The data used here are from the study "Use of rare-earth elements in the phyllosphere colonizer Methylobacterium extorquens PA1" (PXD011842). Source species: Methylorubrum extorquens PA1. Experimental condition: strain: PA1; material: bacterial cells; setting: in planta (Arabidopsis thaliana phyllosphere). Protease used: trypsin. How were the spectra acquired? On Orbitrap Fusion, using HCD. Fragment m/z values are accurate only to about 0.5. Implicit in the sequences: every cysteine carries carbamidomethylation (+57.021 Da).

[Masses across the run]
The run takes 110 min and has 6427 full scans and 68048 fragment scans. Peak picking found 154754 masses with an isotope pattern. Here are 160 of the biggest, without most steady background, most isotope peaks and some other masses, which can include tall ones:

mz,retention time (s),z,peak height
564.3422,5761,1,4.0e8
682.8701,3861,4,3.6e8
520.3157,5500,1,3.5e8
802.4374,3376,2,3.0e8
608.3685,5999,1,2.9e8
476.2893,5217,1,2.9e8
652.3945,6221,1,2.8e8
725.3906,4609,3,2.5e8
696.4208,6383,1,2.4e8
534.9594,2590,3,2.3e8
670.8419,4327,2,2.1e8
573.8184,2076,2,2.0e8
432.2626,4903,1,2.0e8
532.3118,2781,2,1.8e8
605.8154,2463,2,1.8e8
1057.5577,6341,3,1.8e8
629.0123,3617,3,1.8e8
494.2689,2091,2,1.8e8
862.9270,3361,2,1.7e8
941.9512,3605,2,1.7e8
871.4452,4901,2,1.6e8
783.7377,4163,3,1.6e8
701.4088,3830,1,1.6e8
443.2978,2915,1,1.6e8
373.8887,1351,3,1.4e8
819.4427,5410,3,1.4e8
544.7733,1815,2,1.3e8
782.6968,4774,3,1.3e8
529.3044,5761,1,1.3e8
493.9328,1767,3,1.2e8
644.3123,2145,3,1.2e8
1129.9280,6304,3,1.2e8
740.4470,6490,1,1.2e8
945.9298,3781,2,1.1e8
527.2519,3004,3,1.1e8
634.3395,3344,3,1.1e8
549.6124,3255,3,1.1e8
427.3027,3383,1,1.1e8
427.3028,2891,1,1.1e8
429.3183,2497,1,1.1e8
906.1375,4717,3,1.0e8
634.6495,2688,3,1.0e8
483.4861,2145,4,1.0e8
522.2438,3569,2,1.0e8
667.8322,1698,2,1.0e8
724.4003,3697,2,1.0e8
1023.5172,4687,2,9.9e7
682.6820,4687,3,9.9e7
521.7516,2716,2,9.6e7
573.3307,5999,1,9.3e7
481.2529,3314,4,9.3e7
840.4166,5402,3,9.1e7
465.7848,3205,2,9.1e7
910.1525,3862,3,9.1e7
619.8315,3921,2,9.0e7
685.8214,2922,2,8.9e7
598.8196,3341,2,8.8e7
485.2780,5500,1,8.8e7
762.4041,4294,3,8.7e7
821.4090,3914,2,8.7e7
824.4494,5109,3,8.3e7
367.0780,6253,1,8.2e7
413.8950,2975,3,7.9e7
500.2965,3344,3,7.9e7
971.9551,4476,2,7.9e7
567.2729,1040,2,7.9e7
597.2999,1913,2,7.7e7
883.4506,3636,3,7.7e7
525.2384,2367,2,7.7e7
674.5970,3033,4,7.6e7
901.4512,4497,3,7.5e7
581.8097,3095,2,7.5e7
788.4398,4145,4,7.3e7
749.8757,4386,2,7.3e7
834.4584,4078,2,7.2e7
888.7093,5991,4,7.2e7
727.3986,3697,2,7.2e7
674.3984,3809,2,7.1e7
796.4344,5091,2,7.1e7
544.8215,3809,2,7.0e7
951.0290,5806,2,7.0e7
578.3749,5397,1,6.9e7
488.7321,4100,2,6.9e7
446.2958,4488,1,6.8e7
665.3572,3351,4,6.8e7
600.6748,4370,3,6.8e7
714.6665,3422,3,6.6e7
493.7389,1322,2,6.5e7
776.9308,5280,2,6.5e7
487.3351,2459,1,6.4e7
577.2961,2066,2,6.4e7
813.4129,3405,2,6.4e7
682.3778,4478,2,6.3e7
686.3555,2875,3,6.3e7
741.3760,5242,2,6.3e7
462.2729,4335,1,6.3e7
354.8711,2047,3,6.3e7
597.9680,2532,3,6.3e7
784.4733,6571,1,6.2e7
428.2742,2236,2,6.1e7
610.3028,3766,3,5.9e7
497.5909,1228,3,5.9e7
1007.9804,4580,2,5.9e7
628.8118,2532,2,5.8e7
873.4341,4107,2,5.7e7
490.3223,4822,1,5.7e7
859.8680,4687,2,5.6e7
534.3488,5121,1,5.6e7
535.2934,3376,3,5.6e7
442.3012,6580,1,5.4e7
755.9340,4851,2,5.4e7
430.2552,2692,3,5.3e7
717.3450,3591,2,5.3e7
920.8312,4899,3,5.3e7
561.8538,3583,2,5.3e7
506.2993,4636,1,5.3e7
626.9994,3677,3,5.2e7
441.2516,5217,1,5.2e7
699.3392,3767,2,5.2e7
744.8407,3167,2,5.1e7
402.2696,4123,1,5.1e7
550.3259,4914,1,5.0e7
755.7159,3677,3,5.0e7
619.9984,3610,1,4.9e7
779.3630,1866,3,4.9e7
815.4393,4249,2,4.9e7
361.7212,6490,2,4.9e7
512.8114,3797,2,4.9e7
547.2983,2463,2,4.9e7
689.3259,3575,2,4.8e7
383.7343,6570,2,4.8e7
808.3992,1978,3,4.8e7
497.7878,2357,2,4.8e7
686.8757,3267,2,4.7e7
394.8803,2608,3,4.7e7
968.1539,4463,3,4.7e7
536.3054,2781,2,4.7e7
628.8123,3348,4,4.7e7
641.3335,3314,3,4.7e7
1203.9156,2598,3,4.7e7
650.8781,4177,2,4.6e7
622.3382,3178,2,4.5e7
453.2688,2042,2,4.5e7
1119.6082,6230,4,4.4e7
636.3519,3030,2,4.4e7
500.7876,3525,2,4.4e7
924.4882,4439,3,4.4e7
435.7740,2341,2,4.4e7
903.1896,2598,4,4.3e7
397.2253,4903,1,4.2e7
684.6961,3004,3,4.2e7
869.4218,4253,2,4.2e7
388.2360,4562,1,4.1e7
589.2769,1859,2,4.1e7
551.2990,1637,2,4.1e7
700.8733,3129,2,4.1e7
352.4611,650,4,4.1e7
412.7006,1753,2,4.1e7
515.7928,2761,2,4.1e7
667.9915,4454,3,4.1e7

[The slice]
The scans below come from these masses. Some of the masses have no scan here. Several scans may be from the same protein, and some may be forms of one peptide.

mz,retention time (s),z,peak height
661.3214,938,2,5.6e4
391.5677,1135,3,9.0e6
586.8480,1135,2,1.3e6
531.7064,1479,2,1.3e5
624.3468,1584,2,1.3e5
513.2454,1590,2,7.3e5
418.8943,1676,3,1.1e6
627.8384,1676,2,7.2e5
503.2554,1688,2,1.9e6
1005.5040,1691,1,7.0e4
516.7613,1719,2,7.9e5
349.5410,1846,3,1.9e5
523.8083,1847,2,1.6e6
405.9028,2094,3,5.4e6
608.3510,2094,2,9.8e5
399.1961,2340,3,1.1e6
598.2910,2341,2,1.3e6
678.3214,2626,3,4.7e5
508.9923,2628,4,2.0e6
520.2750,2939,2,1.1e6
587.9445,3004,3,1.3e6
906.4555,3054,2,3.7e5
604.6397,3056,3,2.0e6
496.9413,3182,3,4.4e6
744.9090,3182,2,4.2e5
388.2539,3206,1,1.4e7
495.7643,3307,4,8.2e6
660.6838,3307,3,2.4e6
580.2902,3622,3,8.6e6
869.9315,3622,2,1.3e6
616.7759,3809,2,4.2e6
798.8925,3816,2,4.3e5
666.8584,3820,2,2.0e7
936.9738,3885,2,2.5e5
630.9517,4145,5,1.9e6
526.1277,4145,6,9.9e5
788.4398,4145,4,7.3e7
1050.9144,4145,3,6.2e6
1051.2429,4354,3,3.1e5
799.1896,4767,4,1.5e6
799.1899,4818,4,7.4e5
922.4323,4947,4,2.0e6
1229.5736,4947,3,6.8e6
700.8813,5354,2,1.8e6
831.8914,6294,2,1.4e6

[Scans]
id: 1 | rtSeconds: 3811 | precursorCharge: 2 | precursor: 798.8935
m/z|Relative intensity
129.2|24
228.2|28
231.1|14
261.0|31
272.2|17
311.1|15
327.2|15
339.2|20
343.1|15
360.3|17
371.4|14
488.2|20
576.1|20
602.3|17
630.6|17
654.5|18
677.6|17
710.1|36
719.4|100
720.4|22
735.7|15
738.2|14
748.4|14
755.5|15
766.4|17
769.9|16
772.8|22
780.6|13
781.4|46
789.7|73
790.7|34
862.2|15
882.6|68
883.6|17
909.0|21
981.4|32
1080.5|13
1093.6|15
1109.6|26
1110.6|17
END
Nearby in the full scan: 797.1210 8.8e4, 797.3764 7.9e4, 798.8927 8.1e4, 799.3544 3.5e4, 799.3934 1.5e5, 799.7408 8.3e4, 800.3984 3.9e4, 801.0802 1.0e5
Proposed peptides: {"GAMEVQVYPGSSLMK": "90%"}
Peak annotations: 719.4 [y(7)]; 360.3 [y(7)^2+]; 882.6 [y(8)]; 981.4 [y(9)]; 1109.6 [y(10)]; 488.2 [b(5)]; 371.4 [b(4)-H2O]; 129.2 [b(2) or y(1)-H2O]; 789.7 [precursor-H2O^2+]; 720.4 [y(7) iso1]; 883.6 [y(8) iso1]; 1110.6 [y(10) iso1]

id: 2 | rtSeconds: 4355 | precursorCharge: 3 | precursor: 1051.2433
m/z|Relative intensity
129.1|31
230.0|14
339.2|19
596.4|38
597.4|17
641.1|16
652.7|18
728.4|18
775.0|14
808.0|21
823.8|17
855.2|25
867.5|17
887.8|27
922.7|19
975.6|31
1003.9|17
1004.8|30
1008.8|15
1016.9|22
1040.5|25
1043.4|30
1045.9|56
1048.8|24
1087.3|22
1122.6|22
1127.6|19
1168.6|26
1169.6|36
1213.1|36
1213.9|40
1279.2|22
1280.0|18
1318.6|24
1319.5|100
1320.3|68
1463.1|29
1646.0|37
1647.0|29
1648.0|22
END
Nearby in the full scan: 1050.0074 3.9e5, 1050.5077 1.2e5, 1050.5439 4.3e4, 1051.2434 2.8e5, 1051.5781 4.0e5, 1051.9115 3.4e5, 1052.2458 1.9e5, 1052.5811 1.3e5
Proposed peptides: {"AASGTKPN[Deamidated]ALQQPLKPSPELAAIVGDNPLPR": "80%", "AASGTKPNALQ[Deamidated]QPLKPSPELAAIVGDNPLPR": "5%"}
Positional isomers that this scan does not fully resolve.
Peak annotations (top candidate): 596.4 [y(5)]; 867.5 [y(8)]; 1122.6 [y(11)]; 775.0 [y(15)^2+]; 1646.0 [y(16)]; 823.8 [y(16)^2+]; 887.8 [y(17)^2+]; 1213.1 [y(23)^2+]; 1318.6 [y(25)^2+]; 1003.9 [y(29)^3+]; 728.4 [b(8)]; 1040.5 [b(11)]; 1168.6 [b(12)]; 597.4 [y(5) iso1]; 1647.0 [y(16) iso1]

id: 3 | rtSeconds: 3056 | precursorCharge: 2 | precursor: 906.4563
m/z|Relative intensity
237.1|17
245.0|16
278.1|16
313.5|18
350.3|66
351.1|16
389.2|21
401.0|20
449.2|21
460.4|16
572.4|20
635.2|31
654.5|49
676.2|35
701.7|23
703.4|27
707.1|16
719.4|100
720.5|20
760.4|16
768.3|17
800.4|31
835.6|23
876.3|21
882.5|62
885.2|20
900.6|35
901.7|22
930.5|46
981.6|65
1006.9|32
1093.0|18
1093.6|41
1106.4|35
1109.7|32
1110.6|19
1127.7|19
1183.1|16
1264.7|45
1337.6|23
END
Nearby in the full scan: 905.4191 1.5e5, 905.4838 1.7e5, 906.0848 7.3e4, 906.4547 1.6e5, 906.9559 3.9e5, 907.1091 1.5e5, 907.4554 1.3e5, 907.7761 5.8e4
Compared with scan 1, this peptide measures about 215.13 Da heavier. The peaks in common include scan 1's y(7), y(8), y(9) and y(10). Moved by the same mass: that scan's b(5) to 703.4 (b(7) here).
Proposed peptides: {"SKGAMEVQVYPGSSLMK": "90%"}
Peak annotations: 278.1 [y(2)]; 719.4 [y(7)]; 882.5 [y(8)]; 981.6 [y(9)]; 1109.7 [y(10)]; 1337.6 [y(12)]; 703.4 [b(7)]; 930.5 [b(9)]; 1093.6 [b(10)]; 460.4 [y(4)-H2O]; 720.5 [y(7) iso1]; 1110.6 [y(10) iso1]

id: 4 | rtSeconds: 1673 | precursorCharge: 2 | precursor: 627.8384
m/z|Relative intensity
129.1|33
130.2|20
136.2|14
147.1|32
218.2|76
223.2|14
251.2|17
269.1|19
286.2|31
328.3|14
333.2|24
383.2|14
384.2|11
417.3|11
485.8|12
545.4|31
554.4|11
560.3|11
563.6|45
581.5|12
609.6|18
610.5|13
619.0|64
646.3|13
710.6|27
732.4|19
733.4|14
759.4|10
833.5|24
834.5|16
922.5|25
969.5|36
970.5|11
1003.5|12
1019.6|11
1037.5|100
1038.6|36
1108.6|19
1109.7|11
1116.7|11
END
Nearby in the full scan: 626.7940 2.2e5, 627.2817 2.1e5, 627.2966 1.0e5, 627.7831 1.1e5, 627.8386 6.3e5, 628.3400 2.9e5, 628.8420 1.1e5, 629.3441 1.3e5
Proposed peptides: {"ERPLLTPDDAK": "99%"}
Peak annotations: 147.1 [y(1)]; 218.2 [y(2)]; 333.2 [y(3)]; 545.4 [y(5)]; 646.3 [y(6)]; 759.4 [y(7)]; 969.5 [y(9)]; 563.6 [y(10)^2+]; 286.2 [b(2)]; 383.2 [b(3)]; 609.6 [b(5)]; 710.6 [b(6)]; 922.5 [b(8)]; 1037.5 [b(9)]; 1108.6 [b(10)]; 129.1 [y(1)-H2O]; 269.1 [b(2)-NH3]; 1019.6 [b(9)-H2O]; 619.0 [precursor-H2O^2+]; 970.5 [y(9) iso1]; 1038.6 [b(9) iso1]; 1109.7 [b(10) iso1]

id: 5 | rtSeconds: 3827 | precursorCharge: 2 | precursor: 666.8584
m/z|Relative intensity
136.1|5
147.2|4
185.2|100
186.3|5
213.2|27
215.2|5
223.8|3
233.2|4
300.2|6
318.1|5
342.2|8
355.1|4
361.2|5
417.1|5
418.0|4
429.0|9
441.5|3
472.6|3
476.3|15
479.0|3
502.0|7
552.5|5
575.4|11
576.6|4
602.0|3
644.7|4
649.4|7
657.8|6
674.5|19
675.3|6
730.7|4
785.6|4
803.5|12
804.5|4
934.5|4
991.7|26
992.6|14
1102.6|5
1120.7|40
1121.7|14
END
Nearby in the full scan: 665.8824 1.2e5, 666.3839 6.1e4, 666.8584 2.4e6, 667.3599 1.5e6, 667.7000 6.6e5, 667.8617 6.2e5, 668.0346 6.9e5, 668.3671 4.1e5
Proposed peptides: {"VIEGMEVVDTIK": "99%"}
Peak annotations: 147.2 [y(1)]; 361.2 [y(3)]; 476.3 [y(4)]; 575.4 [y(5)]; 674.5 [y(6)]; 803.5 [y(7)]; 934.5 [y(8)]; 991.7 [y(9)]; 1120.7 [y(10)]; 213.2 [b(2)]; 342.2 [b(3)]; 1102.6 [y(10)-H2O]; 185.2 [a(2)]; 576.6 [y(5) iso1]; 675.3 [y(6) iso1]; 804.5 [y(7) iso1]; 992.6 [y(9) iso1]; 1121.7 [y(10) iso1]

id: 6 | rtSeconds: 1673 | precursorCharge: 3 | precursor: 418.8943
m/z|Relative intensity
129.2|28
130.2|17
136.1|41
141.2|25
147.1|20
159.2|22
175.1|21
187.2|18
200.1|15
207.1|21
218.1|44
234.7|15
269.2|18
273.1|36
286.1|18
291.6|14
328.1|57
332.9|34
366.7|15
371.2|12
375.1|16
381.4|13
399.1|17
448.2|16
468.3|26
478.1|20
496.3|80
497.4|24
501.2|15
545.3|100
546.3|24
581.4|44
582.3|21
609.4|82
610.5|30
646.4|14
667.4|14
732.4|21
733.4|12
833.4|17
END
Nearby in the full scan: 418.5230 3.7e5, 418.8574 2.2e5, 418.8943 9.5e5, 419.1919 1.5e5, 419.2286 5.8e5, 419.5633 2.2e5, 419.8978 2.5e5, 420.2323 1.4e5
The same neutral mass as scan 4, at another charge and at about the same time. The peaks in common include scan 4's b(2), b(5), y(1), y(2), y(5) and y(6).
Proposed peptides: {"ERPLLTPDDAK": "99%"}
Peak annotations: 147.1 [y(1)]; 218.1 [y(2)]; 448.2 [y(4)]; 545.3 [y(5)]; 273.1 [y(5)^2+]; 646.4 [y(6)]; 286.1 [b(2)]; 496.3 [b(4)]; 609.4 [b(5)]; 129.2 [y(1)-H2O]; 200.1 [y(2)-H2O]; 371.2 [y(7)-H2O^2+]; 269.2 [b(2)-NH3]; 468.3 [a(4)]; 497.4 [b(4) iso1]; 546.3 [y(5) iso1]; 610.5 [b(5) iso1]

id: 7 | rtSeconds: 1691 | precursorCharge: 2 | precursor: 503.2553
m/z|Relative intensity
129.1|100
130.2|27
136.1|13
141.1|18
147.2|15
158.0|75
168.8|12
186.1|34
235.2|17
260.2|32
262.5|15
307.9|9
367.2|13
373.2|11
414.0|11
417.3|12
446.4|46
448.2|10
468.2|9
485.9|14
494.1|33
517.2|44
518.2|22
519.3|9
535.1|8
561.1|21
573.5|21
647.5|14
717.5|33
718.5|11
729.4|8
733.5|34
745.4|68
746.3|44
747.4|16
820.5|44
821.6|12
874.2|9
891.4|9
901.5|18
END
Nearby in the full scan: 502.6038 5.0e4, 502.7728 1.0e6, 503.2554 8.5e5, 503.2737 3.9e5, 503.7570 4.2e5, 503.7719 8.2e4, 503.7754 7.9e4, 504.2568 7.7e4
Proposed peptides: {"NASCAELLK": "99%"}
Peak annotations: 147.2 [y(1)]; 260.2 [y(2)]; 373.2 [y(3)]; 573.5 [y(5)]; 733.5 [y(6)]; 367.2 [y(6)^2+]; 820.5 [y(7)]; 891.4 [y(8)]; 446.4 [y(8)^2+]; 186.1 [b(2)]; 129.1 [y(1)-H2O]; 729.4 [b(7)-NH3]; 158.0 [a(2)]; 494.1 [precursor-H2O^2+]; 821.6 [y(7) iso1]

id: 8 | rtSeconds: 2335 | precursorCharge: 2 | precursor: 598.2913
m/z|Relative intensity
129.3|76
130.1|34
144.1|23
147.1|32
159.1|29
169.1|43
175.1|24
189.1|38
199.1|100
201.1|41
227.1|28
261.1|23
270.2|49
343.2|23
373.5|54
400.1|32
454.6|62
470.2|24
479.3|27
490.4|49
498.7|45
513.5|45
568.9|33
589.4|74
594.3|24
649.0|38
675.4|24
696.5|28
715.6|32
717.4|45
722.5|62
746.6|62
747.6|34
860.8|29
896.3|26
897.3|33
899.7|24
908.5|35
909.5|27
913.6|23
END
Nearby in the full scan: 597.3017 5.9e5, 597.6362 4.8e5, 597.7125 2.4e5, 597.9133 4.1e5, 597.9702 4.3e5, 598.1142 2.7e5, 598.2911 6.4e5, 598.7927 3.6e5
Proposed peptides: {"DTAWKDFANK": "99%"}
Peak annotations: 147.1 [y(1)]; 261.1 [y(2)]; 479.3 [y(4)]; 594.3 [y(5)]; 722.5 [y(6)]; 908.5 [y(7)]; 490.4 [y(8)^2+]; 717.4 [b(6)]; 199.1 [b(2)-H2O]; 270.2 [b(3)-H2O]; 189.1 [a(2)]; 589.4 [precursor-H2O^2+]; 159.1 [Imm-W]

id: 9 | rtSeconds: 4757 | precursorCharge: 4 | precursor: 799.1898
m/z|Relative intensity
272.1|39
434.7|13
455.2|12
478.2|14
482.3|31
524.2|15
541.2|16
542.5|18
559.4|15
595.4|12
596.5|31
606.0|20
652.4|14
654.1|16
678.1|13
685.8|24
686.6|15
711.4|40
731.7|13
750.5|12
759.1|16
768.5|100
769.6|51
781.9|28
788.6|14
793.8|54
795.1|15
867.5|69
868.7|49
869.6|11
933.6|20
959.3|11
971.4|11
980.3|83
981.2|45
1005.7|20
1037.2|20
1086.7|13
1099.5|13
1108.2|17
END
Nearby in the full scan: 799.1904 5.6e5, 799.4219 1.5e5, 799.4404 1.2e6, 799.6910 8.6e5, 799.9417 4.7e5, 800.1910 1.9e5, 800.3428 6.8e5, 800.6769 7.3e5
Proposed peptides: {"[Carbamyl]-AASGTKPNALQQPLKPSPELAAIVGDNPLPR": "40%", "other": "60%"}
Peak annotations: 272.1 [y(2)]; 482.3 [y(4)]; 596.5 [y(5)]; 711.4 [y(6)]; 768.5 [y(7)]; 867.5 [y(8)]; 731.7 [y(14)^2+]; 559.4 [b(6)]; 478.2 [b(10)^2+]; 606.0 [b(12)^2+]; 750.5 [y(7)-H2O]; 980.3 [b(19)^2+ or y(9)]; 769.6 [y(7) iso1]

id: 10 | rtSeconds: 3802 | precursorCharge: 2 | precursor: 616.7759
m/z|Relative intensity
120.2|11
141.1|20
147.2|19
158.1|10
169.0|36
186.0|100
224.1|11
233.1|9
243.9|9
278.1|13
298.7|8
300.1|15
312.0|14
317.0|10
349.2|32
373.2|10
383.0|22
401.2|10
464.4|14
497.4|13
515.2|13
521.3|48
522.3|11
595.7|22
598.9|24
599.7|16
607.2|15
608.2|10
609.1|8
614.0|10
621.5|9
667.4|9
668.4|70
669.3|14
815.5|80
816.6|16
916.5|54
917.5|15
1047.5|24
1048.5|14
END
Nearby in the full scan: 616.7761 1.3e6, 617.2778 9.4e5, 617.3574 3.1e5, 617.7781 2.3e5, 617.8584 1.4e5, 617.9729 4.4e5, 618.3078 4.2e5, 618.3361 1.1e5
Proposed peptides: {"ANMTFFGDAMK": "99%"}
Peak annotations: 147.2 [y(1)]; 349.2 [y(3)]; 521.3 [y(5)]; 668.4 [y(6)]; 815.5 [y(7)]; 916.5 [y(8)]; 1047.5 [y(9)]; 186.0 [b(2)]; 169.0 [b(2)-NH3]; 300.1 [b(3)-NH3]; 401.2 [b(4)-NH3]; 158.1 [a(2)]; 120.2 [Imm-F]; 522.3 [y(5) iso1]; 669.3 [y(6) iso1]; 816.6 [y(7) iso1]; 917.5 [y(8) iso1]; 1048.5 [y(9) iso1]

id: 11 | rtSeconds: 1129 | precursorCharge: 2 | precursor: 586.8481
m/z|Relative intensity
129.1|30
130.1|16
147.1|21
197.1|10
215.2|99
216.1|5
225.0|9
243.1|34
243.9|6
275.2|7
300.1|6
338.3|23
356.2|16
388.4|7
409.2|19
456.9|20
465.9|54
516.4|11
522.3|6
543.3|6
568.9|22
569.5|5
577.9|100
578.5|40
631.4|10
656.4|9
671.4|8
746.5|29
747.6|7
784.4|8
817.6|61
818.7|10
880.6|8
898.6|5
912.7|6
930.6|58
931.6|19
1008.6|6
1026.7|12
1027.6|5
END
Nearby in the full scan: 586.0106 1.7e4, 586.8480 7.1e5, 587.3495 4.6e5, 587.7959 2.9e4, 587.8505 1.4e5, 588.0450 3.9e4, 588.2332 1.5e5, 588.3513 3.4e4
Proposed peptides: {"EILADDKLKK": "99%"}
Peak annotations: 147.1 [y(1)]; 275.2 [y(2)]; 388.4 [y(3)]; 516.4 [y(4)]; 631.4 [y(5)]; 746.5 [y(6)]; 817.6 [y(7)]; 930.6 [y(8)]; 465.9 [y(8)^2+]; 522.3 [y(9)^2+]; 243.1 [b(2)]; 356.2 [b(3)]; 898.6 [b(8)]; 129.1 [y(1)-H2O]; 456.9 [y(8)-H2O^2+]; 225.0 [b(2)-H2O]; 338.3 [b(3)-H2O]; 409.2 [b(4)-H2O]; 880.6 [b(8)-H2O]; 1008.6 [b(9)-H2O]; 215.2 [a(2)]; 1026.7 [b(9) or y(9)-NH3]; 577.9 [precursor-H2O^2+]; 747.6 [y(6) iso1]; 818.7 [y(7) iso1]; 931.6 [y(8) iso1]

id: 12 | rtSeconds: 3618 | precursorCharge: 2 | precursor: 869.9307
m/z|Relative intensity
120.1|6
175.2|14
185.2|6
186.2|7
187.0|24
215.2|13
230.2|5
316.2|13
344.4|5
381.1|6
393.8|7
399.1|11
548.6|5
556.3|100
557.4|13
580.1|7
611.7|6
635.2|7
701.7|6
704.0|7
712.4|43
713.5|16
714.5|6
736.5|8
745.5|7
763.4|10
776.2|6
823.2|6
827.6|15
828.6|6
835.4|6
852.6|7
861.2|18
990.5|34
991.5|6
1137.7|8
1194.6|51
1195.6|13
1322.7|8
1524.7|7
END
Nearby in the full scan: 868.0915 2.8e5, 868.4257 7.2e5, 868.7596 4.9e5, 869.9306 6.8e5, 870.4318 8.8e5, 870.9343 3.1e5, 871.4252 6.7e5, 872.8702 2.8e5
Proposed peptides: {"TLTTQGFYDGVPFHR": "99%"}
Peak annotations: 175.2 [y(1)]; 556.3 [y(4)]; 712.4 [y(6)]; 827.6 [y(7)]; 990.5 [y(8)]; 1137.7 [y(9)]; 1194.6 [y(10)]; 1322.7 [y(11)]; 1524.7 [y(13)]; 215.2 [b(2)]; 316.2 [b(3)]; 399.1 [b(4)-H2O]; 187.0 [a(2)]; 861.2 [precursor-H2O^2+]; 120.1 [Imm-F]; 557.4 [y(4) iso1]; 713.5 [y(6) iso1]; 828.6 [y(7) iso1]; 991.5 [y(8) iso1]; 1195.6 [y(10) iso1]

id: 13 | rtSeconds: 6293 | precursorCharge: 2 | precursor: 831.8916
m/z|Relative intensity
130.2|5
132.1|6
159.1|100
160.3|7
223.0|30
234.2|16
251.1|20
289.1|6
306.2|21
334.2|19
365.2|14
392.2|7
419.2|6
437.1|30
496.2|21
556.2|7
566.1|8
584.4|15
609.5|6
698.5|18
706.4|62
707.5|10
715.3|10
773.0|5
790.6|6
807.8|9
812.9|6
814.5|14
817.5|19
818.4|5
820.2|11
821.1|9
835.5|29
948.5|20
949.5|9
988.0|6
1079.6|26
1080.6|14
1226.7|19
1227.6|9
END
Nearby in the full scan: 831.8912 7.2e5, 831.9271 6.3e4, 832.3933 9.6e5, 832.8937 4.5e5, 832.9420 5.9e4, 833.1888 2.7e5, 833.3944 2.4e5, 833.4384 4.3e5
Proposed peptides: {"SYWFMLEPIMMSK": "99%"}
Peak annotations: 234.2 [y(2)]; 365.2 [y(3)]; 496.2 [y(4)]; 609.5 [y(5)]; 706.4 [y(6)]; 835.5 [y(7)]; 948.5 [y(8)]; 1079.6 [y(9)]; 1226.7 [y(10)]; 251.1 [b(2)]; 437.1 [b(3)]; 584.4 [b(4)]; 715.3 [b(5)]; 130.2 [y(1)-NH3]; 817.5 [y(7)-H2O]; 419.2 [b(3)-H2O]; 566.1 [b(4)-H2O]; 223.0 [a(2)]; 556.2 [a(4)]; 159.1 [Imm-W]; 707.5 [y(6) iso1]; 949.5 [y(8) iso1]; 1080.6 [y(9) iso1]; 1227.6 [y(10) iso1]

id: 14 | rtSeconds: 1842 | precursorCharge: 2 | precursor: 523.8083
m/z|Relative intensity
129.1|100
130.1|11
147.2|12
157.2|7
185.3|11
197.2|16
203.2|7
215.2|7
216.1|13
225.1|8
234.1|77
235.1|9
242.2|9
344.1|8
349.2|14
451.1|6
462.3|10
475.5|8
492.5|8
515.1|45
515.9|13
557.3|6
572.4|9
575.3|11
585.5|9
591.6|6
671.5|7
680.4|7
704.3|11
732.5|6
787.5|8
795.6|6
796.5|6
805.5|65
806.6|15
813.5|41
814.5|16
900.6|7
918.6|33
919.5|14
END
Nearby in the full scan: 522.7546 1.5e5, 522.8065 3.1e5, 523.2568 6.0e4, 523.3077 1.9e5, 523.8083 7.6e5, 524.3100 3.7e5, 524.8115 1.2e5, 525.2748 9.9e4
Proposed peptides: {"KLTEILDSK": "99%"}
Peak annotations: 147.2 [y(1)]; 234.1 [y(2)]; 349.2 [y(3)]; 462.3 [y(4)]; 575.3 [y(5)]; 704.3 [y(6)]; 805.5 [y(7)]; 918.6 [y(8)]; 242.2 [b(2)]; 585.5 [b(5)]; 813.5 [b(7)]; 129.1 [y(1)-H2O]; 216.1 [y(2)-H2O]; 787.5 [y(7)-H2O]; 225.1 [b(2)-NH3]; 680.4 [b(6)-H2O]; 795.6 [b(7)-H2O]; 515.1 [precursor-H2O^2+]; 806.6 [y(7) iso1]; 814.5 [b(7) iso1]; 919.5 [y(8) iso1]

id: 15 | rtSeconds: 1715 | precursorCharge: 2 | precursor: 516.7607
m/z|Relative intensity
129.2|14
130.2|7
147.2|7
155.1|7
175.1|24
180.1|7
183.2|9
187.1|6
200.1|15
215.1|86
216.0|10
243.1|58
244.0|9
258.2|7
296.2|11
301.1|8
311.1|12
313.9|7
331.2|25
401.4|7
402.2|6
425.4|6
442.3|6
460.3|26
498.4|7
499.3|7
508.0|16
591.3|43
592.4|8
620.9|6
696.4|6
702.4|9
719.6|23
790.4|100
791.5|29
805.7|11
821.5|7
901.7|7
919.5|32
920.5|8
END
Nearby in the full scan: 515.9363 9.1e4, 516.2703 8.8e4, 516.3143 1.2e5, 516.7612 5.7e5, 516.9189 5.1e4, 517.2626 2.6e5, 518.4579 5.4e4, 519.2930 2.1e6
Proposed peptides: {"IEAQMEGVR": "99%"}
Peak annotations: 175.1 [y(1)]; 331.2 [y(3)]; 460.3 [y(4)]; 591.3 [y(5)]; 719.6 [y(6)]; 790.4 [y(7)]; 919.5 [y(8)]; 243.1 [b(2)]; 702.4 [b(6)]; 296.2 [b(3)-H2O]; 215.1 [a(2)]; 508.0 [precursor-H2O^2+]; 592.4 [y(5) iso1]; 791.5 [y(7) iso1]; 920.5 [y(8) iso1]

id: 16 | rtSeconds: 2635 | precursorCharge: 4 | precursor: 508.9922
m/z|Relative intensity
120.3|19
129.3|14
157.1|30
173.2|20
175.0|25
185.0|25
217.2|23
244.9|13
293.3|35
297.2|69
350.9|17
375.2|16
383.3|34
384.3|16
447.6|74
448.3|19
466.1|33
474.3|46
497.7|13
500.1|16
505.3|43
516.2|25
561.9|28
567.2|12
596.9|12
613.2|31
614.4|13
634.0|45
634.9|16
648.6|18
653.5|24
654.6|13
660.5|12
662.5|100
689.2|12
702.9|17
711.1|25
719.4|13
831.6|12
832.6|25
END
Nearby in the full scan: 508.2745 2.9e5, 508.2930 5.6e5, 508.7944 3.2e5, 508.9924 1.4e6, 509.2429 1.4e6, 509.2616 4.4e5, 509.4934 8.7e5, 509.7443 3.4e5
Proposed peptides: {"LSHQFPGGSIDEGDFRDR": "99%"}
Peak annotations: 175.0 [y(1)]; 297.2 [y(4)^2+]; 383.3 [y(6)^2+]; 505.3 [y(8)^2+]; 634.0 [y(11)^2+]; 662.5 [y(12)^2+]; 711.1 [y(13)^2+]; 474.3 [y(13)^3+]; 466.1 [b(4)]; 613.2 [b(5)]; 157.1 [y(1)-H2O]; 173.2 [a(2)]; 120.3 [Imm-F]; 614.4 [b(5) iso1]

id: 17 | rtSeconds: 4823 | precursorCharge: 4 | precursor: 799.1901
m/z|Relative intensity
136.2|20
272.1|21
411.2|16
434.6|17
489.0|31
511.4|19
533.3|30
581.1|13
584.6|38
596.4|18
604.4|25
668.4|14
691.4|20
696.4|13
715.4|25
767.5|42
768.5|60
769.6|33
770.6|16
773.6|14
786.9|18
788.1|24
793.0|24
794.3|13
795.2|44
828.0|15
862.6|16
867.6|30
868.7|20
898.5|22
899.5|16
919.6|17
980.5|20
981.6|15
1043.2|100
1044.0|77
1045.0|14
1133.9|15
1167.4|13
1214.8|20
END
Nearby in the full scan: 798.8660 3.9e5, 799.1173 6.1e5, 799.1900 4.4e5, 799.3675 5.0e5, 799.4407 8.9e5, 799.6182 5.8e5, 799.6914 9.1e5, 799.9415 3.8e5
Proposed peptides: {"[Carbamyl]-AASGTKPNALQQPLKPSPELAAIVGDNPLPR": "20%", "AASGTKPNALQQPLK[Carbamyl]PSPELAAIVGDNPLPR": "15%", "other": "65%"}
Positional isomers that this scan does not fully resolve.
Peak annotations (top candidate): 272.1 [y(2)]; 596.4 [y(5)]; 768.5 [y(7)]; 867.6 [y(8)]; 434.6 [y(8)^2+]; 691.4 [b(20)^3+]; 715.4 [b(21)^3+]; 980.5 [y(9) or b(19)^2+]; 769.6 [y(7) iso1]; 868.7 [y(8) iso1]

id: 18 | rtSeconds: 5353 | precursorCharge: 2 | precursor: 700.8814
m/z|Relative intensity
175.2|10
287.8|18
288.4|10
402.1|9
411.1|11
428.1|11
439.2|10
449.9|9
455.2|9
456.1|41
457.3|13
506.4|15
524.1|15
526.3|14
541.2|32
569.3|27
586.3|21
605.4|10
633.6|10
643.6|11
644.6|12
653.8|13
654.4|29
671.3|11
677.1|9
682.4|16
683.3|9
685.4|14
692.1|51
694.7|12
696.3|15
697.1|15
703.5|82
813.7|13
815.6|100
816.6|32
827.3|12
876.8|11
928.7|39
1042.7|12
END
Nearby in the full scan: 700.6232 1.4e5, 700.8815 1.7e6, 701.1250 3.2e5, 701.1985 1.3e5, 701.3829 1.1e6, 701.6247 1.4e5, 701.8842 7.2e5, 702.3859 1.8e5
Proposed peptides: {"AGDDNLLPVAFLR": "99%"}
Peak annotations: 175.2 [y(1)]; 506.4 [y(4)]; 605.4 [y(5)]; 815.6 [y(7)]; 928.7 [y(8)]; 1042.7 [y(9)]; 586.3 [b(6)]; 685.4 [y(6)-NH3]; 455.2 [b(5)-H2O]; 456.1 [b(5)-NH3]; 569.3 [b(6)-NH3]; 682.4 [b(7)-NH3]; 671.3 [a(7)]; 692.1 [precursor-H2O^2+]; 457.3 [b(5)-NH3 iso1]; 683.3 [b(7)-NH3 iso1]; 816.6 [y(7) iso1]

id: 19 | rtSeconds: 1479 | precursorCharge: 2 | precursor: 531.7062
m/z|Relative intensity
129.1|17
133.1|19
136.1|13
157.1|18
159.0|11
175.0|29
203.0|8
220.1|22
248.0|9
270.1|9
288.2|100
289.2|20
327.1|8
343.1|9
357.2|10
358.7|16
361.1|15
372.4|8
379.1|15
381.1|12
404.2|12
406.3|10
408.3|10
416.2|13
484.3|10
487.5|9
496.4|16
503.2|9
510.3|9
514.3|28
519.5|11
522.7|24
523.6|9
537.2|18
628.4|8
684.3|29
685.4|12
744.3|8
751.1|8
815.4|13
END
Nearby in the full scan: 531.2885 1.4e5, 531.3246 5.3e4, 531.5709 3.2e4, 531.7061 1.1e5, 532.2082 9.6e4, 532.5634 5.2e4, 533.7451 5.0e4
Proposed peptides: {"CSMFEM[Oxidation]NK": "98%"}
Peak annotations: 408.3 [y(3)]; 537.2 [y(4)]; 684.3 [y(5)]; 815.4 [y(6)]; 248.0 [b(2)]; 379.1 [b(3)]; 129.1 [y(1)-H2O]; 361.1 [b(3)-H2O]; 133.1 [a(1)]; 220.1 [a(2)]; 522.7 [precursor-H2O^2+]; 685.4 [y(5) iso1]

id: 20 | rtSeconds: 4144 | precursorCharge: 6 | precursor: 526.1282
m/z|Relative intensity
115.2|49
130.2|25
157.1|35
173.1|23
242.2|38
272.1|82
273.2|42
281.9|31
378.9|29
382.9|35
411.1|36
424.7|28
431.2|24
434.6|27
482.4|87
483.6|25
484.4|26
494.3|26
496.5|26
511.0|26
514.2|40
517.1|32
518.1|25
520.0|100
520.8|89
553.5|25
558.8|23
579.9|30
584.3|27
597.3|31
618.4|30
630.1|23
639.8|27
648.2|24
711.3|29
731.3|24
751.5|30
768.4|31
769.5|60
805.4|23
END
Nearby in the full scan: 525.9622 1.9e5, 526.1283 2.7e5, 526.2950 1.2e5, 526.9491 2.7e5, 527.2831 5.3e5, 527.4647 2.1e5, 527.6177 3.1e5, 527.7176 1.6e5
Proposed peptides: {"AASGTKPNALQQPLKPSPELAAIVGDNPLPR at M+1": "90%"}
Peak annotations: 272.1 [y(2)]; 482.4 [y(4)]; 711.3 [y(6)]; 768.4 [y(7)]; 618.4 [y(12)^2+]; 731.3 [y(14)^2+]; 584.3 [b(12)^2+]; 157.1 [y(1)-H2O]; 115.2 [a(2)]

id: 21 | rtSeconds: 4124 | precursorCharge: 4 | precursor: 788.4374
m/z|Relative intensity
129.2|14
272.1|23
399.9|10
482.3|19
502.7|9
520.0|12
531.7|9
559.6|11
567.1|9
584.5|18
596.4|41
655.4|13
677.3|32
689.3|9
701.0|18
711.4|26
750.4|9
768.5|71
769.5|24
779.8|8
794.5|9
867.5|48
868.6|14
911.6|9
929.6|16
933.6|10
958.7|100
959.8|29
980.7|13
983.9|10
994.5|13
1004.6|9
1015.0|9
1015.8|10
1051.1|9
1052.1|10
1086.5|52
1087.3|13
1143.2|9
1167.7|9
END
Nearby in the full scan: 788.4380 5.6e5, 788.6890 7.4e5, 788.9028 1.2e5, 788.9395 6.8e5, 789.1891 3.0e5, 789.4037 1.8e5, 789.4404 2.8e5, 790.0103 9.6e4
Proposed peptides: {"AASGTKPNALQQPLKPSPELAAIVGDNPLPR": "99%"}
Peak annotations: 272.1 [y(2)]; 482.3 [y(4)]; 596.4 [y(5)]; 711.4 [y(6)]; 768.5 [y(7)]; 867.5 [y(8)]; 980.7 [y(9)]; 399.9 [b(9)^2+]; 911.6 [b(10)]; 1167.7 [b(12)]; 584.5 [b(12)^2+]; 689.3 [b(14)^2+]; 958.7 [b(19)^2+]; 1015.0 [b(20)^2+]; 677.3 [b(20)^3+]; 701.0 [b(21)^3+]; 1086.5 [b(22)^2+]; 750.4 [y(7)-H2O]; 769.5 [y(7) iso1]; 868.6 [y(8) iso1]

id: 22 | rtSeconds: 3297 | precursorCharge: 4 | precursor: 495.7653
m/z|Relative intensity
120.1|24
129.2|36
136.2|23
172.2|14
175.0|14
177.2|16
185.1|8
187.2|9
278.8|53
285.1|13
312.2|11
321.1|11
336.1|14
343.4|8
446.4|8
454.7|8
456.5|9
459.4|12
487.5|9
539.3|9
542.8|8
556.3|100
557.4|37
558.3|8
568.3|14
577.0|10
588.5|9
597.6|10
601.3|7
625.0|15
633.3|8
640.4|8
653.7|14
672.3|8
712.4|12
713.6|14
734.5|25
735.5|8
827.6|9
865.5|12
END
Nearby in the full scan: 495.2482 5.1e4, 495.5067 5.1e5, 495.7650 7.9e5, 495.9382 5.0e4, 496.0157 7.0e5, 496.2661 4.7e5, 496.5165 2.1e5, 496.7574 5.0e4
Compared with scan 12, the neutral mass is about 241.19 Da heavier. Recurring here: scan 12's y(1), y(4), y(6) and y(7).
Proposed peptides: {"IKTLTTQGFYDGVPFHR": "98%"}
Peak annotations: 175.0 [y(1)]; 312.2 [y(2)]; 459.4 [y(3)]; 556.3 [y(4)]; 278.8 [y(4)^2+]; 712.4 [y(6)]; 827.6 [y(7)]; 343.4 [b(3)]; 172.2 [b(3)^2+]; 640.4 [b(6)-H2O]; 539.3 [b(5)-H2O or y(4)-NH3]; 120.1 [Imm-F]; 136.2 [Imm-Y]

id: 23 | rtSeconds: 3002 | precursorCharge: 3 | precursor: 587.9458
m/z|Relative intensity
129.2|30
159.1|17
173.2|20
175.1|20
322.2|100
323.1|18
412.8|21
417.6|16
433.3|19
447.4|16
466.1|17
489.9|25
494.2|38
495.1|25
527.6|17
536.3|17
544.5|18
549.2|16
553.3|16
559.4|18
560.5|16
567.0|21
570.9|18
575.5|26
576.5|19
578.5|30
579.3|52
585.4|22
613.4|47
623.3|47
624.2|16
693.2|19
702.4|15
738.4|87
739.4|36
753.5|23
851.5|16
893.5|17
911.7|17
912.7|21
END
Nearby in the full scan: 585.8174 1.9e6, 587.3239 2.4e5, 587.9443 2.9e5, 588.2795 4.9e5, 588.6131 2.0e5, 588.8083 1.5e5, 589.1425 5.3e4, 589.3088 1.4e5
Against scan 16, the neutral mass is about 271.12 Da lighter. Recurring here: that scan's b(4), b(5) and y(1). Moved by the same mass, divided by the ion's charge: that scan's y(13)^2+ to 575.5 (y(11)^2+ here).
Proposed peptides: {"LSHQFPGGSIDEGDFR": "99%"}
Peak annotations: 175.1 [y(1)]; 322.2 [y(2)]; 494.2 [y(4)]; 623.3 [y(5)]; 738.4 [y(6)]; 851.5 [y(7)]; 575.5 [y(11)^2+]; 466.1 [b(4)]; 613.4 [b(5)]; 412.8 [b(8)^2+]; 447.4 [b(9)-H2O^2+]; 173.2 [a(2)]; 585.4 [a(5)]; 624.2 [y(5) iso1]; 739.4 [y(6) iso1]

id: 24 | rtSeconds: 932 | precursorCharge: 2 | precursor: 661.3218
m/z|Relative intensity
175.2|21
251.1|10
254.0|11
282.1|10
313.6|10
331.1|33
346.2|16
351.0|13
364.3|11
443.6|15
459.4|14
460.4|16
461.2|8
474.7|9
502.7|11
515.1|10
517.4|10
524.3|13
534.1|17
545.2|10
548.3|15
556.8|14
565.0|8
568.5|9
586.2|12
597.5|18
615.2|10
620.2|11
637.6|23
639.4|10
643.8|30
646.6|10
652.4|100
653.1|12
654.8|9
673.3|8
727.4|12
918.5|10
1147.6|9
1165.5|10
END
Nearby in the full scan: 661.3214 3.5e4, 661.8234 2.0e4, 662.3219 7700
Proposed peptides: unknown

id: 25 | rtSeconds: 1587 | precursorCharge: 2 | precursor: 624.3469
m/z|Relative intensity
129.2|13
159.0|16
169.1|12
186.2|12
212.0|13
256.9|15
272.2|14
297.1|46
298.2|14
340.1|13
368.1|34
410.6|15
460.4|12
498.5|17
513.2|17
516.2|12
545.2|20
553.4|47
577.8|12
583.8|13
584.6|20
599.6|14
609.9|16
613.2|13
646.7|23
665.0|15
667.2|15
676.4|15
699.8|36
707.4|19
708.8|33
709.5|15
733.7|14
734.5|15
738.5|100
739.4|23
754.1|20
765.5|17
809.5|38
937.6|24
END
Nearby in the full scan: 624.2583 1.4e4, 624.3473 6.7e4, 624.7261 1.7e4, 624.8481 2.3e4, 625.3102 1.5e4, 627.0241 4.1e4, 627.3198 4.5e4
Proposed peptides: {"AAPAQAPAQVPAR": "90%"}
Peak annotations: 738.5 [y(7)]; 809.5 [y(8)]; 937.6 [y(9)]; 553.4 [y(11)^2+]; 212.0 [a(3)]; 739.4 [y(7) iso1]

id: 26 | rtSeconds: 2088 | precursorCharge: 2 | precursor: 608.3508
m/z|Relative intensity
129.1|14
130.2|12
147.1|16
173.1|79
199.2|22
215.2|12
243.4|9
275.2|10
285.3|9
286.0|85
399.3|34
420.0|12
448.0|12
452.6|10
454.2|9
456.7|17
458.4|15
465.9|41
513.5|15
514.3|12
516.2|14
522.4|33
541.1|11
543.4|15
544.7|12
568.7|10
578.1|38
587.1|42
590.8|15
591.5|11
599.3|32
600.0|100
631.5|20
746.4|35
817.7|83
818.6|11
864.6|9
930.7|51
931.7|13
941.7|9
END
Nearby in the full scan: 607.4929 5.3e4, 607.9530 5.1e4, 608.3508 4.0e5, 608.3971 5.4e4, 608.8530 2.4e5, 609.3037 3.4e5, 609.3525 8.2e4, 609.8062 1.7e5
Compared with scan 11, the neutral mass is about 43.01 Da heavier. Recurring here: scan 11's y(2), y(4), y(5), y(6), y(7), y(8), y(8)^2+ and y(9)^2+. Shifted by that mass: that scan's b(2) to 286.0, b(3) to 399.3, b(8) to 941.7.
Proposed peptides: {"[Carbamyl]-EILADDKLKK": "90%"}
Peak annotations: 147.1 [y(1)]; 275.2 [y(2)]; 516.2 [y(4)]; 631.5 [y(5)]; 746.4 [y(6)]; 817.7 [y(7)]; 930.7 [y(8)]; 465.9 [y(8)^2+]; 522.4 [y(9)^2+]; 173.1 [b(1)]; 286.0 [b(2)]; 399.3 [b(3)]; 941.7 [b(8)]; 129.1 [y(1)-H2O]; 599.3 [precursor-H2O^2+]; 818.6 [y(7) iso1]; 931.7 [y(8) iso1]

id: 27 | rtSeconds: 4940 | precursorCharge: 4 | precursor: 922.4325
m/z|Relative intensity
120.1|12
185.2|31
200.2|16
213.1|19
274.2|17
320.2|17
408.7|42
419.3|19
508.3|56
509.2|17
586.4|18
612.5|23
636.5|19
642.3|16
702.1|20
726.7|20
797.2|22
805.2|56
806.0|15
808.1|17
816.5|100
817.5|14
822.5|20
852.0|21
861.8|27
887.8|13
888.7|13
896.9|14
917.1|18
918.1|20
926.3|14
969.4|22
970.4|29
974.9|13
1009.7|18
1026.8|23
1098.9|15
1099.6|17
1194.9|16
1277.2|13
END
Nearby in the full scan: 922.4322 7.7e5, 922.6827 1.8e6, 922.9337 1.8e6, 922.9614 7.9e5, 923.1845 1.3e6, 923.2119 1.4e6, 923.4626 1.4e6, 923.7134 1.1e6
Proposed peptides: {"VIDGFMAQTGDPTGTGSGGSELPDLNAEFNAEPHVR": "90%"}
Peak annotations: 274.2 [y(2)]; 508.3 [y(4)]; 822.5 [y(7)]; 969.4 [y(8)]; 642.3 [y(11)^2+]; 805.2 [y(14)^2+]; 926.3 [y(16)^2+]; 1026.8 [y(19)^2+]; 1098.9 [y(21)^2+]; 213.1 [b(2)]; 185.2 [a(2)]; 918.1 [precursor-H2O^4+]; 120.1 [Imm-F]; 509.2 [y(4) iso1]

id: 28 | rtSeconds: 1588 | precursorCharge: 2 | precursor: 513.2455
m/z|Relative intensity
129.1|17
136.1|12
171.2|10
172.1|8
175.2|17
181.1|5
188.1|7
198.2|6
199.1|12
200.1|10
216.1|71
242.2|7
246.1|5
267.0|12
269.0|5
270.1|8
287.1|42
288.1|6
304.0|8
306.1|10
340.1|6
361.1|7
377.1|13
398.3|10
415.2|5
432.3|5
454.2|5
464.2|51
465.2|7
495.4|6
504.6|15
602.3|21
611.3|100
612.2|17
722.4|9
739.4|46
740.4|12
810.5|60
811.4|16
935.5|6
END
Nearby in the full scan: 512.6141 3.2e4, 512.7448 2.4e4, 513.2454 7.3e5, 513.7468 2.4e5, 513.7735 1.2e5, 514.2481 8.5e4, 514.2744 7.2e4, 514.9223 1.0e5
Proposed peptides: {"TNAQFSAMR": "99%"}
Peak annotations: 175.2 [y(1)]; 306.1 [y(2)]; 377.1 [y(3)]; 464.2 [y(4)]; 611.3 [y(5)]; 739.4 [y(6)]; 810.5 [y(7)]; 216.1 [b(2)]; 287.1 [b(3)]; 415.2 [b(4)]; 722.4 [y(6)-NH3]; 361.1 [y(6)-H2O^2+]; 198.2 [b(2)-H2O]; 199.1 [b(2)-NH3]; 269.0 [b(3)-H2O]; 270.1 [b(3)-NH3]; 188.1 [a(2)]; 465.2 [y(4) iso1]; 612.2 [y(5) iso1]; 740.4 [y(6) iso1]; 811.4 [y(7) iso1]

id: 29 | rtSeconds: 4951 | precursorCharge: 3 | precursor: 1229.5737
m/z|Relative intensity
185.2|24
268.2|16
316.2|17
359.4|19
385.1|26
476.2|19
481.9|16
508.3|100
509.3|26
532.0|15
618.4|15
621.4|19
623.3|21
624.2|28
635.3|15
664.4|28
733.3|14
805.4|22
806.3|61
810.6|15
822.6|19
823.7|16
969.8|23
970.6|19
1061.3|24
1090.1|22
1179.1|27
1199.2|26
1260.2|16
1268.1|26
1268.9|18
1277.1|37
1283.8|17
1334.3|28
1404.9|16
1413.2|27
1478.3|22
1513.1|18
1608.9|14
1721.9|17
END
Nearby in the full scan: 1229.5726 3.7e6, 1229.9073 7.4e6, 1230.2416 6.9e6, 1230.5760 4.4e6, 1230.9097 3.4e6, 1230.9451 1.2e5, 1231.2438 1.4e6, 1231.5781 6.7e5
Proposed peptides: {"VIDGFMAQTGDPTGTGSGGSELPDLNAEFNAEPHVR": "90%"}
Peak annotations: 508.3 [y(4)]; 822.6 [y(7)]; 1283.8 [y(11)]; 1608.9 [y(14)]; 1721.9 [y(15)]; 1277.1 [y(25)^2+]; 1334.3 [y(26)^2+]; 1413.2 [y(28)^2+]; 1513.1 [y(30)^2+]; 385.1 [b(4)]; 1061.3 [y(20)-H2O^2+]; 185.2 [a(2)]; 805.4 [y(14)^2+ or y(7)-NH3]; 969.8 [y(8) or y(17)^2+]; 509.3 [y(4) iso1]

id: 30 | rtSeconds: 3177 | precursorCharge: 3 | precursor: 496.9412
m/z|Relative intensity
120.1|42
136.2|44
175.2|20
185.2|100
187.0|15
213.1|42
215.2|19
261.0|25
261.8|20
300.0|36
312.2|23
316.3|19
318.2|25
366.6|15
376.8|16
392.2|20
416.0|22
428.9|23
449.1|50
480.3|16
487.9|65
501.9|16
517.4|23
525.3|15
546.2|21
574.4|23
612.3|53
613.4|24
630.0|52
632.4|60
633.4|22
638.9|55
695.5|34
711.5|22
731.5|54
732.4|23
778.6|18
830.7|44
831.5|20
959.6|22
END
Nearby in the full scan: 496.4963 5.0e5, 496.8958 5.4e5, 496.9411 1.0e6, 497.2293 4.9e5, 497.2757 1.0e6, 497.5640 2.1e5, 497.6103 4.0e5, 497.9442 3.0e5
Relative to scan 5, this peptide measures about 156.10 Da heavier. Recurring here: scan 5's b(2). Shifted by that mass: scan 5's y(3) to 517.4 (y(4) here), y(4) to 632.4 (y(5) here), y(5) to 731.5 (y(6) here), y(6) to 830.7 (y(7) here), y(7) to 959.6 (y(8) here).
Proposed peptides: {"VIEGMEVVDTIKR": "99%"}
Peak annotations: 175.2 [y(1)]; 517.4 [y(4)]; 632.4 [y(5)]; 731.5 [y(6)]; 366.6 [y(6)^2+]; 830.7 [y(7)]; 416.0 [y(7)^2+]; 959.6 [y(8)]; 480.3 [y(8)^2+]; 546.2 [y(9)^2+]; 574.4 [y(10)^2+]; 638.9 [y(11)^2+]; 695.5 [y(12)^2+]; 213.1 [b(2)]; 185.2 [a(2)]; 633.4 [y(5) iso1]; 732.4 [y(6) iso1]; 831.5 [y(7) iso1]

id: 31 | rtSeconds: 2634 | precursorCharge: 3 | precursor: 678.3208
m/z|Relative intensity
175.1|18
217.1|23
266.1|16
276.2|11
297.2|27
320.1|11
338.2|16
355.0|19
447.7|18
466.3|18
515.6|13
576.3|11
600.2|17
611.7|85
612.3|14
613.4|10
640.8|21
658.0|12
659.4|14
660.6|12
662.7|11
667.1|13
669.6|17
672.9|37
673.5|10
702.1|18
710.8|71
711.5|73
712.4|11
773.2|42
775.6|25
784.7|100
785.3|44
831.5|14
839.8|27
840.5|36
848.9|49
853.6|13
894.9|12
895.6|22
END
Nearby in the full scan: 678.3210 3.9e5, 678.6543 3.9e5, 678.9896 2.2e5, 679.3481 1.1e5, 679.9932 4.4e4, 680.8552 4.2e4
The same neutral mass as scan 16, in a different charge state and at about the same time. The peaks in common include that scan's b(4), y(1), y(4)^2+ and y(13)^2+.
Proposed peptides: {"LSHQFPGGSIDEGDFRDR": "90%"}
Peak annotations: 175.1 [y(1)]; 297.2 [y(4)^2+]; 710.8 [y(13)^2+]; 784.7 [y(14)^2+]; 611.7 [y(16)^3+]; 640.8 [y(17)^3+]; 338.2 [b(3)]; 466.3 [b(4)]; 785.3 [b(15)-H2O^2+]; 576.3 [y(4)-NH3 or b(16)-H2O^3+]

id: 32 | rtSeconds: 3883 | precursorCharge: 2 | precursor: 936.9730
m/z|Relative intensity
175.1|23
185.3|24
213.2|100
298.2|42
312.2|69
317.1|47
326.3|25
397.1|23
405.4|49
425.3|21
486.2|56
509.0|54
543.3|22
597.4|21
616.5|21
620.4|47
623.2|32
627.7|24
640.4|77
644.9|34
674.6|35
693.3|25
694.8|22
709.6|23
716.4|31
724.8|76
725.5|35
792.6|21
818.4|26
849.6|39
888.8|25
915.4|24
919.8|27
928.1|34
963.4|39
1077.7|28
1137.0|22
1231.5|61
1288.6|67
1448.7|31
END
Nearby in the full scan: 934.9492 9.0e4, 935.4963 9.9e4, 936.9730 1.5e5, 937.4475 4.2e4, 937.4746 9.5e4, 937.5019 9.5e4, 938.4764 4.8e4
Proposed peptides: {"VLVLCGPGNNGGDGFVAAR": "99%"}
Peak annotations: 175.1 [y(1)]; 317.1 [y(3)]; 620.4 [y(6)]; 849.6 [y(9)]; 963.4 [y(10)]; 1231.5 [y(13)]; 616.5 [y(13)^2+]; 1288.6 [y(14)]; 644.9 [y(14)^2+]; 1448.7 [y(15)]; 724.8 [y(15)^2+]; 213.2 [b(2)]; 312.2 [b(3)]; 425.3 [b(4)]; 928.1 [precursor-H2O^2+]

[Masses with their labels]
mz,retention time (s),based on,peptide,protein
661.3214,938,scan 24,unassigned,-
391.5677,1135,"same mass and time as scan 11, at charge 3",EILADDKLKK,DM2 domain-containing protein (A0A1S1P1F2)
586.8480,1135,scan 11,EILADDKLKK,DM2 domain-containing protein (A0A1S1P1F2)
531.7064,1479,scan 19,CSMFEM[Oxidation]NK,DM2 domain-containing protein (A0A1S1P1F2)
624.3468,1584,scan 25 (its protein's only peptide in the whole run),AAPAQAPAQVPAR,ABC-2 type transporter (B7L1P2) (rests on one peptide)
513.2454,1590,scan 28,TNAQFSAMR,dctP
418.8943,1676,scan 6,ERPLLTPDDAK,dctP
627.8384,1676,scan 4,ERPLLTPDDAK,dctP
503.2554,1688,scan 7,NASCAELLK,dctP
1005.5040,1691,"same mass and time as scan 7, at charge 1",NASCAELLK,dctP
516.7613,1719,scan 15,IEAQMEGVR,panE
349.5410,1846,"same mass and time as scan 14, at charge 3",KLTEILDSK,dctP
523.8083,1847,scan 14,KLTEILDSK,dctP
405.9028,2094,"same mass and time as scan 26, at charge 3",[Carbamyl]-EILADDKLKK,DM2 domain-containing protein (A0A1S1P1F2)
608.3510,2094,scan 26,[Carbamyl]-EILADDKLKK,DM2 domain-containing protein (A0A1S1P1F2)
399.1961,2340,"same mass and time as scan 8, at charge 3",DTAWKDFANK,dctP
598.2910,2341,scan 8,DTAWKDFANK,dctP
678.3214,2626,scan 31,LSHQFPGGSIDEGDFRDR,dctP
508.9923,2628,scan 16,LSHQFPGGSIDEGDFRDR,dctP
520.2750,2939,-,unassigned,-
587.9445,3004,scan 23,LSHQFPGGSIDEGDFR,dctP
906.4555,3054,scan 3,SKGAMEVQVYPGSSLMK,dctP
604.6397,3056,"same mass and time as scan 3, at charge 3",SKGAMEVQVYPGSSLMK,dctP
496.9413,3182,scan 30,VIEGMEVVDTIKR,ppiB
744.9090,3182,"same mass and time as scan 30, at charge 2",VIEGMEVVDTIKR,ppiB
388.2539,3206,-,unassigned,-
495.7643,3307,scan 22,IKTLTTQGFYDGVPFHR,ppiB
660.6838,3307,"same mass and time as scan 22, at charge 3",IKTLTTQGFYDGVPFHR,ppiB
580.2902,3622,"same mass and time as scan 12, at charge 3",TLTTQGFYDGVPFHR,ppiB
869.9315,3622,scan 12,TLTTQGFYDGVPFHR,ppiB
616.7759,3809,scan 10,ANMTFFGDAMK,phaR
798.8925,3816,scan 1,GAMEVQVYPGSSLMK,dctP
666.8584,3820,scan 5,VIEGMEVVDTIK,ppiB
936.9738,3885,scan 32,VLVLCGPGNNGGDGFVAAR,nnrD
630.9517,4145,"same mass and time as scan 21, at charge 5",AASGTKPNALQQPLKPSPELAAIVGDNPLPR,DM2 domain-containing protein (A0A1S1P1F2)
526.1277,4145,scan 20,AASGTKPNALQQPLKPSPELAAIVGDNPLPR at M+1,DM2 domain-containing protein (A0A1S1P1F2)
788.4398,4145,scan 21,AASGTKPNALQQPLKPSPELAAIVGDNPLPR,DM2 domain-containing protein (A0A1S1P1F2)
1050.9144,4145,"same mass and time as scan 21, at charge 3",AASGTKPNALQQPLKPSPELAAIVGDNPLPR,DM2 domain-containing protein (A0A1S1P1F2)
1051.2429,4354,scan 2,AASGTKPN[Deamidated]ALQQPLKPSPELAAIVGDNPLPR (site uncertain),DM2 domain-containing protein (A0A1S1P1F2)
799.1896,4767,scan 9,[Carbamyl]-AASGTKPNALQQPLKPSPELAAIVGDNPLPR (only a guess),"DM2 domain-containing protein (A0A1S1P1F2), if the peptide is right"
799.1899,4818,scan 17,[Carbamyl]-AASGTKPNALQQPLKPSPELAAIVGDNPLPR (only a guess),"DM2 domain-containing protein (A0A1S1P1F2), if the peptide is right"
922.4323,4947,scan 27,VIDGFMAQTGDPTGTGSGGSELPDLNAEFNAEPHVR,ppiB
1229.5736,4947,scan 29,VIDGFMAQTGDPTGTGSGGSELPDLNAEFNAEPHVR,ppiB
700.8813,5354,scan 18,AGDDNLLPVAFLR,phaR
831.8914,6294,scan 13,SYWFMLEPIMMSK,dctP

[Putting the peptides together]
- Scans 1, 3, 4, 6, 7, 8, 13, 14, 16, 23, 28 and 31: 10 peptides of C4-dicarboxylate ABC transporter (dctP, A0A1S1P477, Methylorubrum extorquens). These scans cover residues 34-51, 64-89, 136-144, 162-172, 240-252 and 316-334 of its 340 residues.
- Scans 2, 11, 19, 20, 21 and 26: 3 peptides of DM2 domain-containing protein (BK022_22630, A0A1S1P1F2, Methylorubrum extorquens). These scans cover residues 25-55, 79-88 and 95-102 of its 110 residues. Scans 9 and 17 may belong here too.
- Scans 5, 12, 22, 27, 29 and 30: 5 peptides of Peptidyl-prolyl cis-trans isomerase (ppiB, A0A1S1P3R2, Methylorubrum extorquens). These scans cover residues 33-85 and 123-135 of its 153 residues.
- Scans 10 and 18: 2 peptides of Polyhydroxyalkanoate synthesis repressor PhaR (phaR, A0A1S1P7K9, Methylorubrum extorquens). These scans cover residues 71-83 and 138-148 of its 203 residues.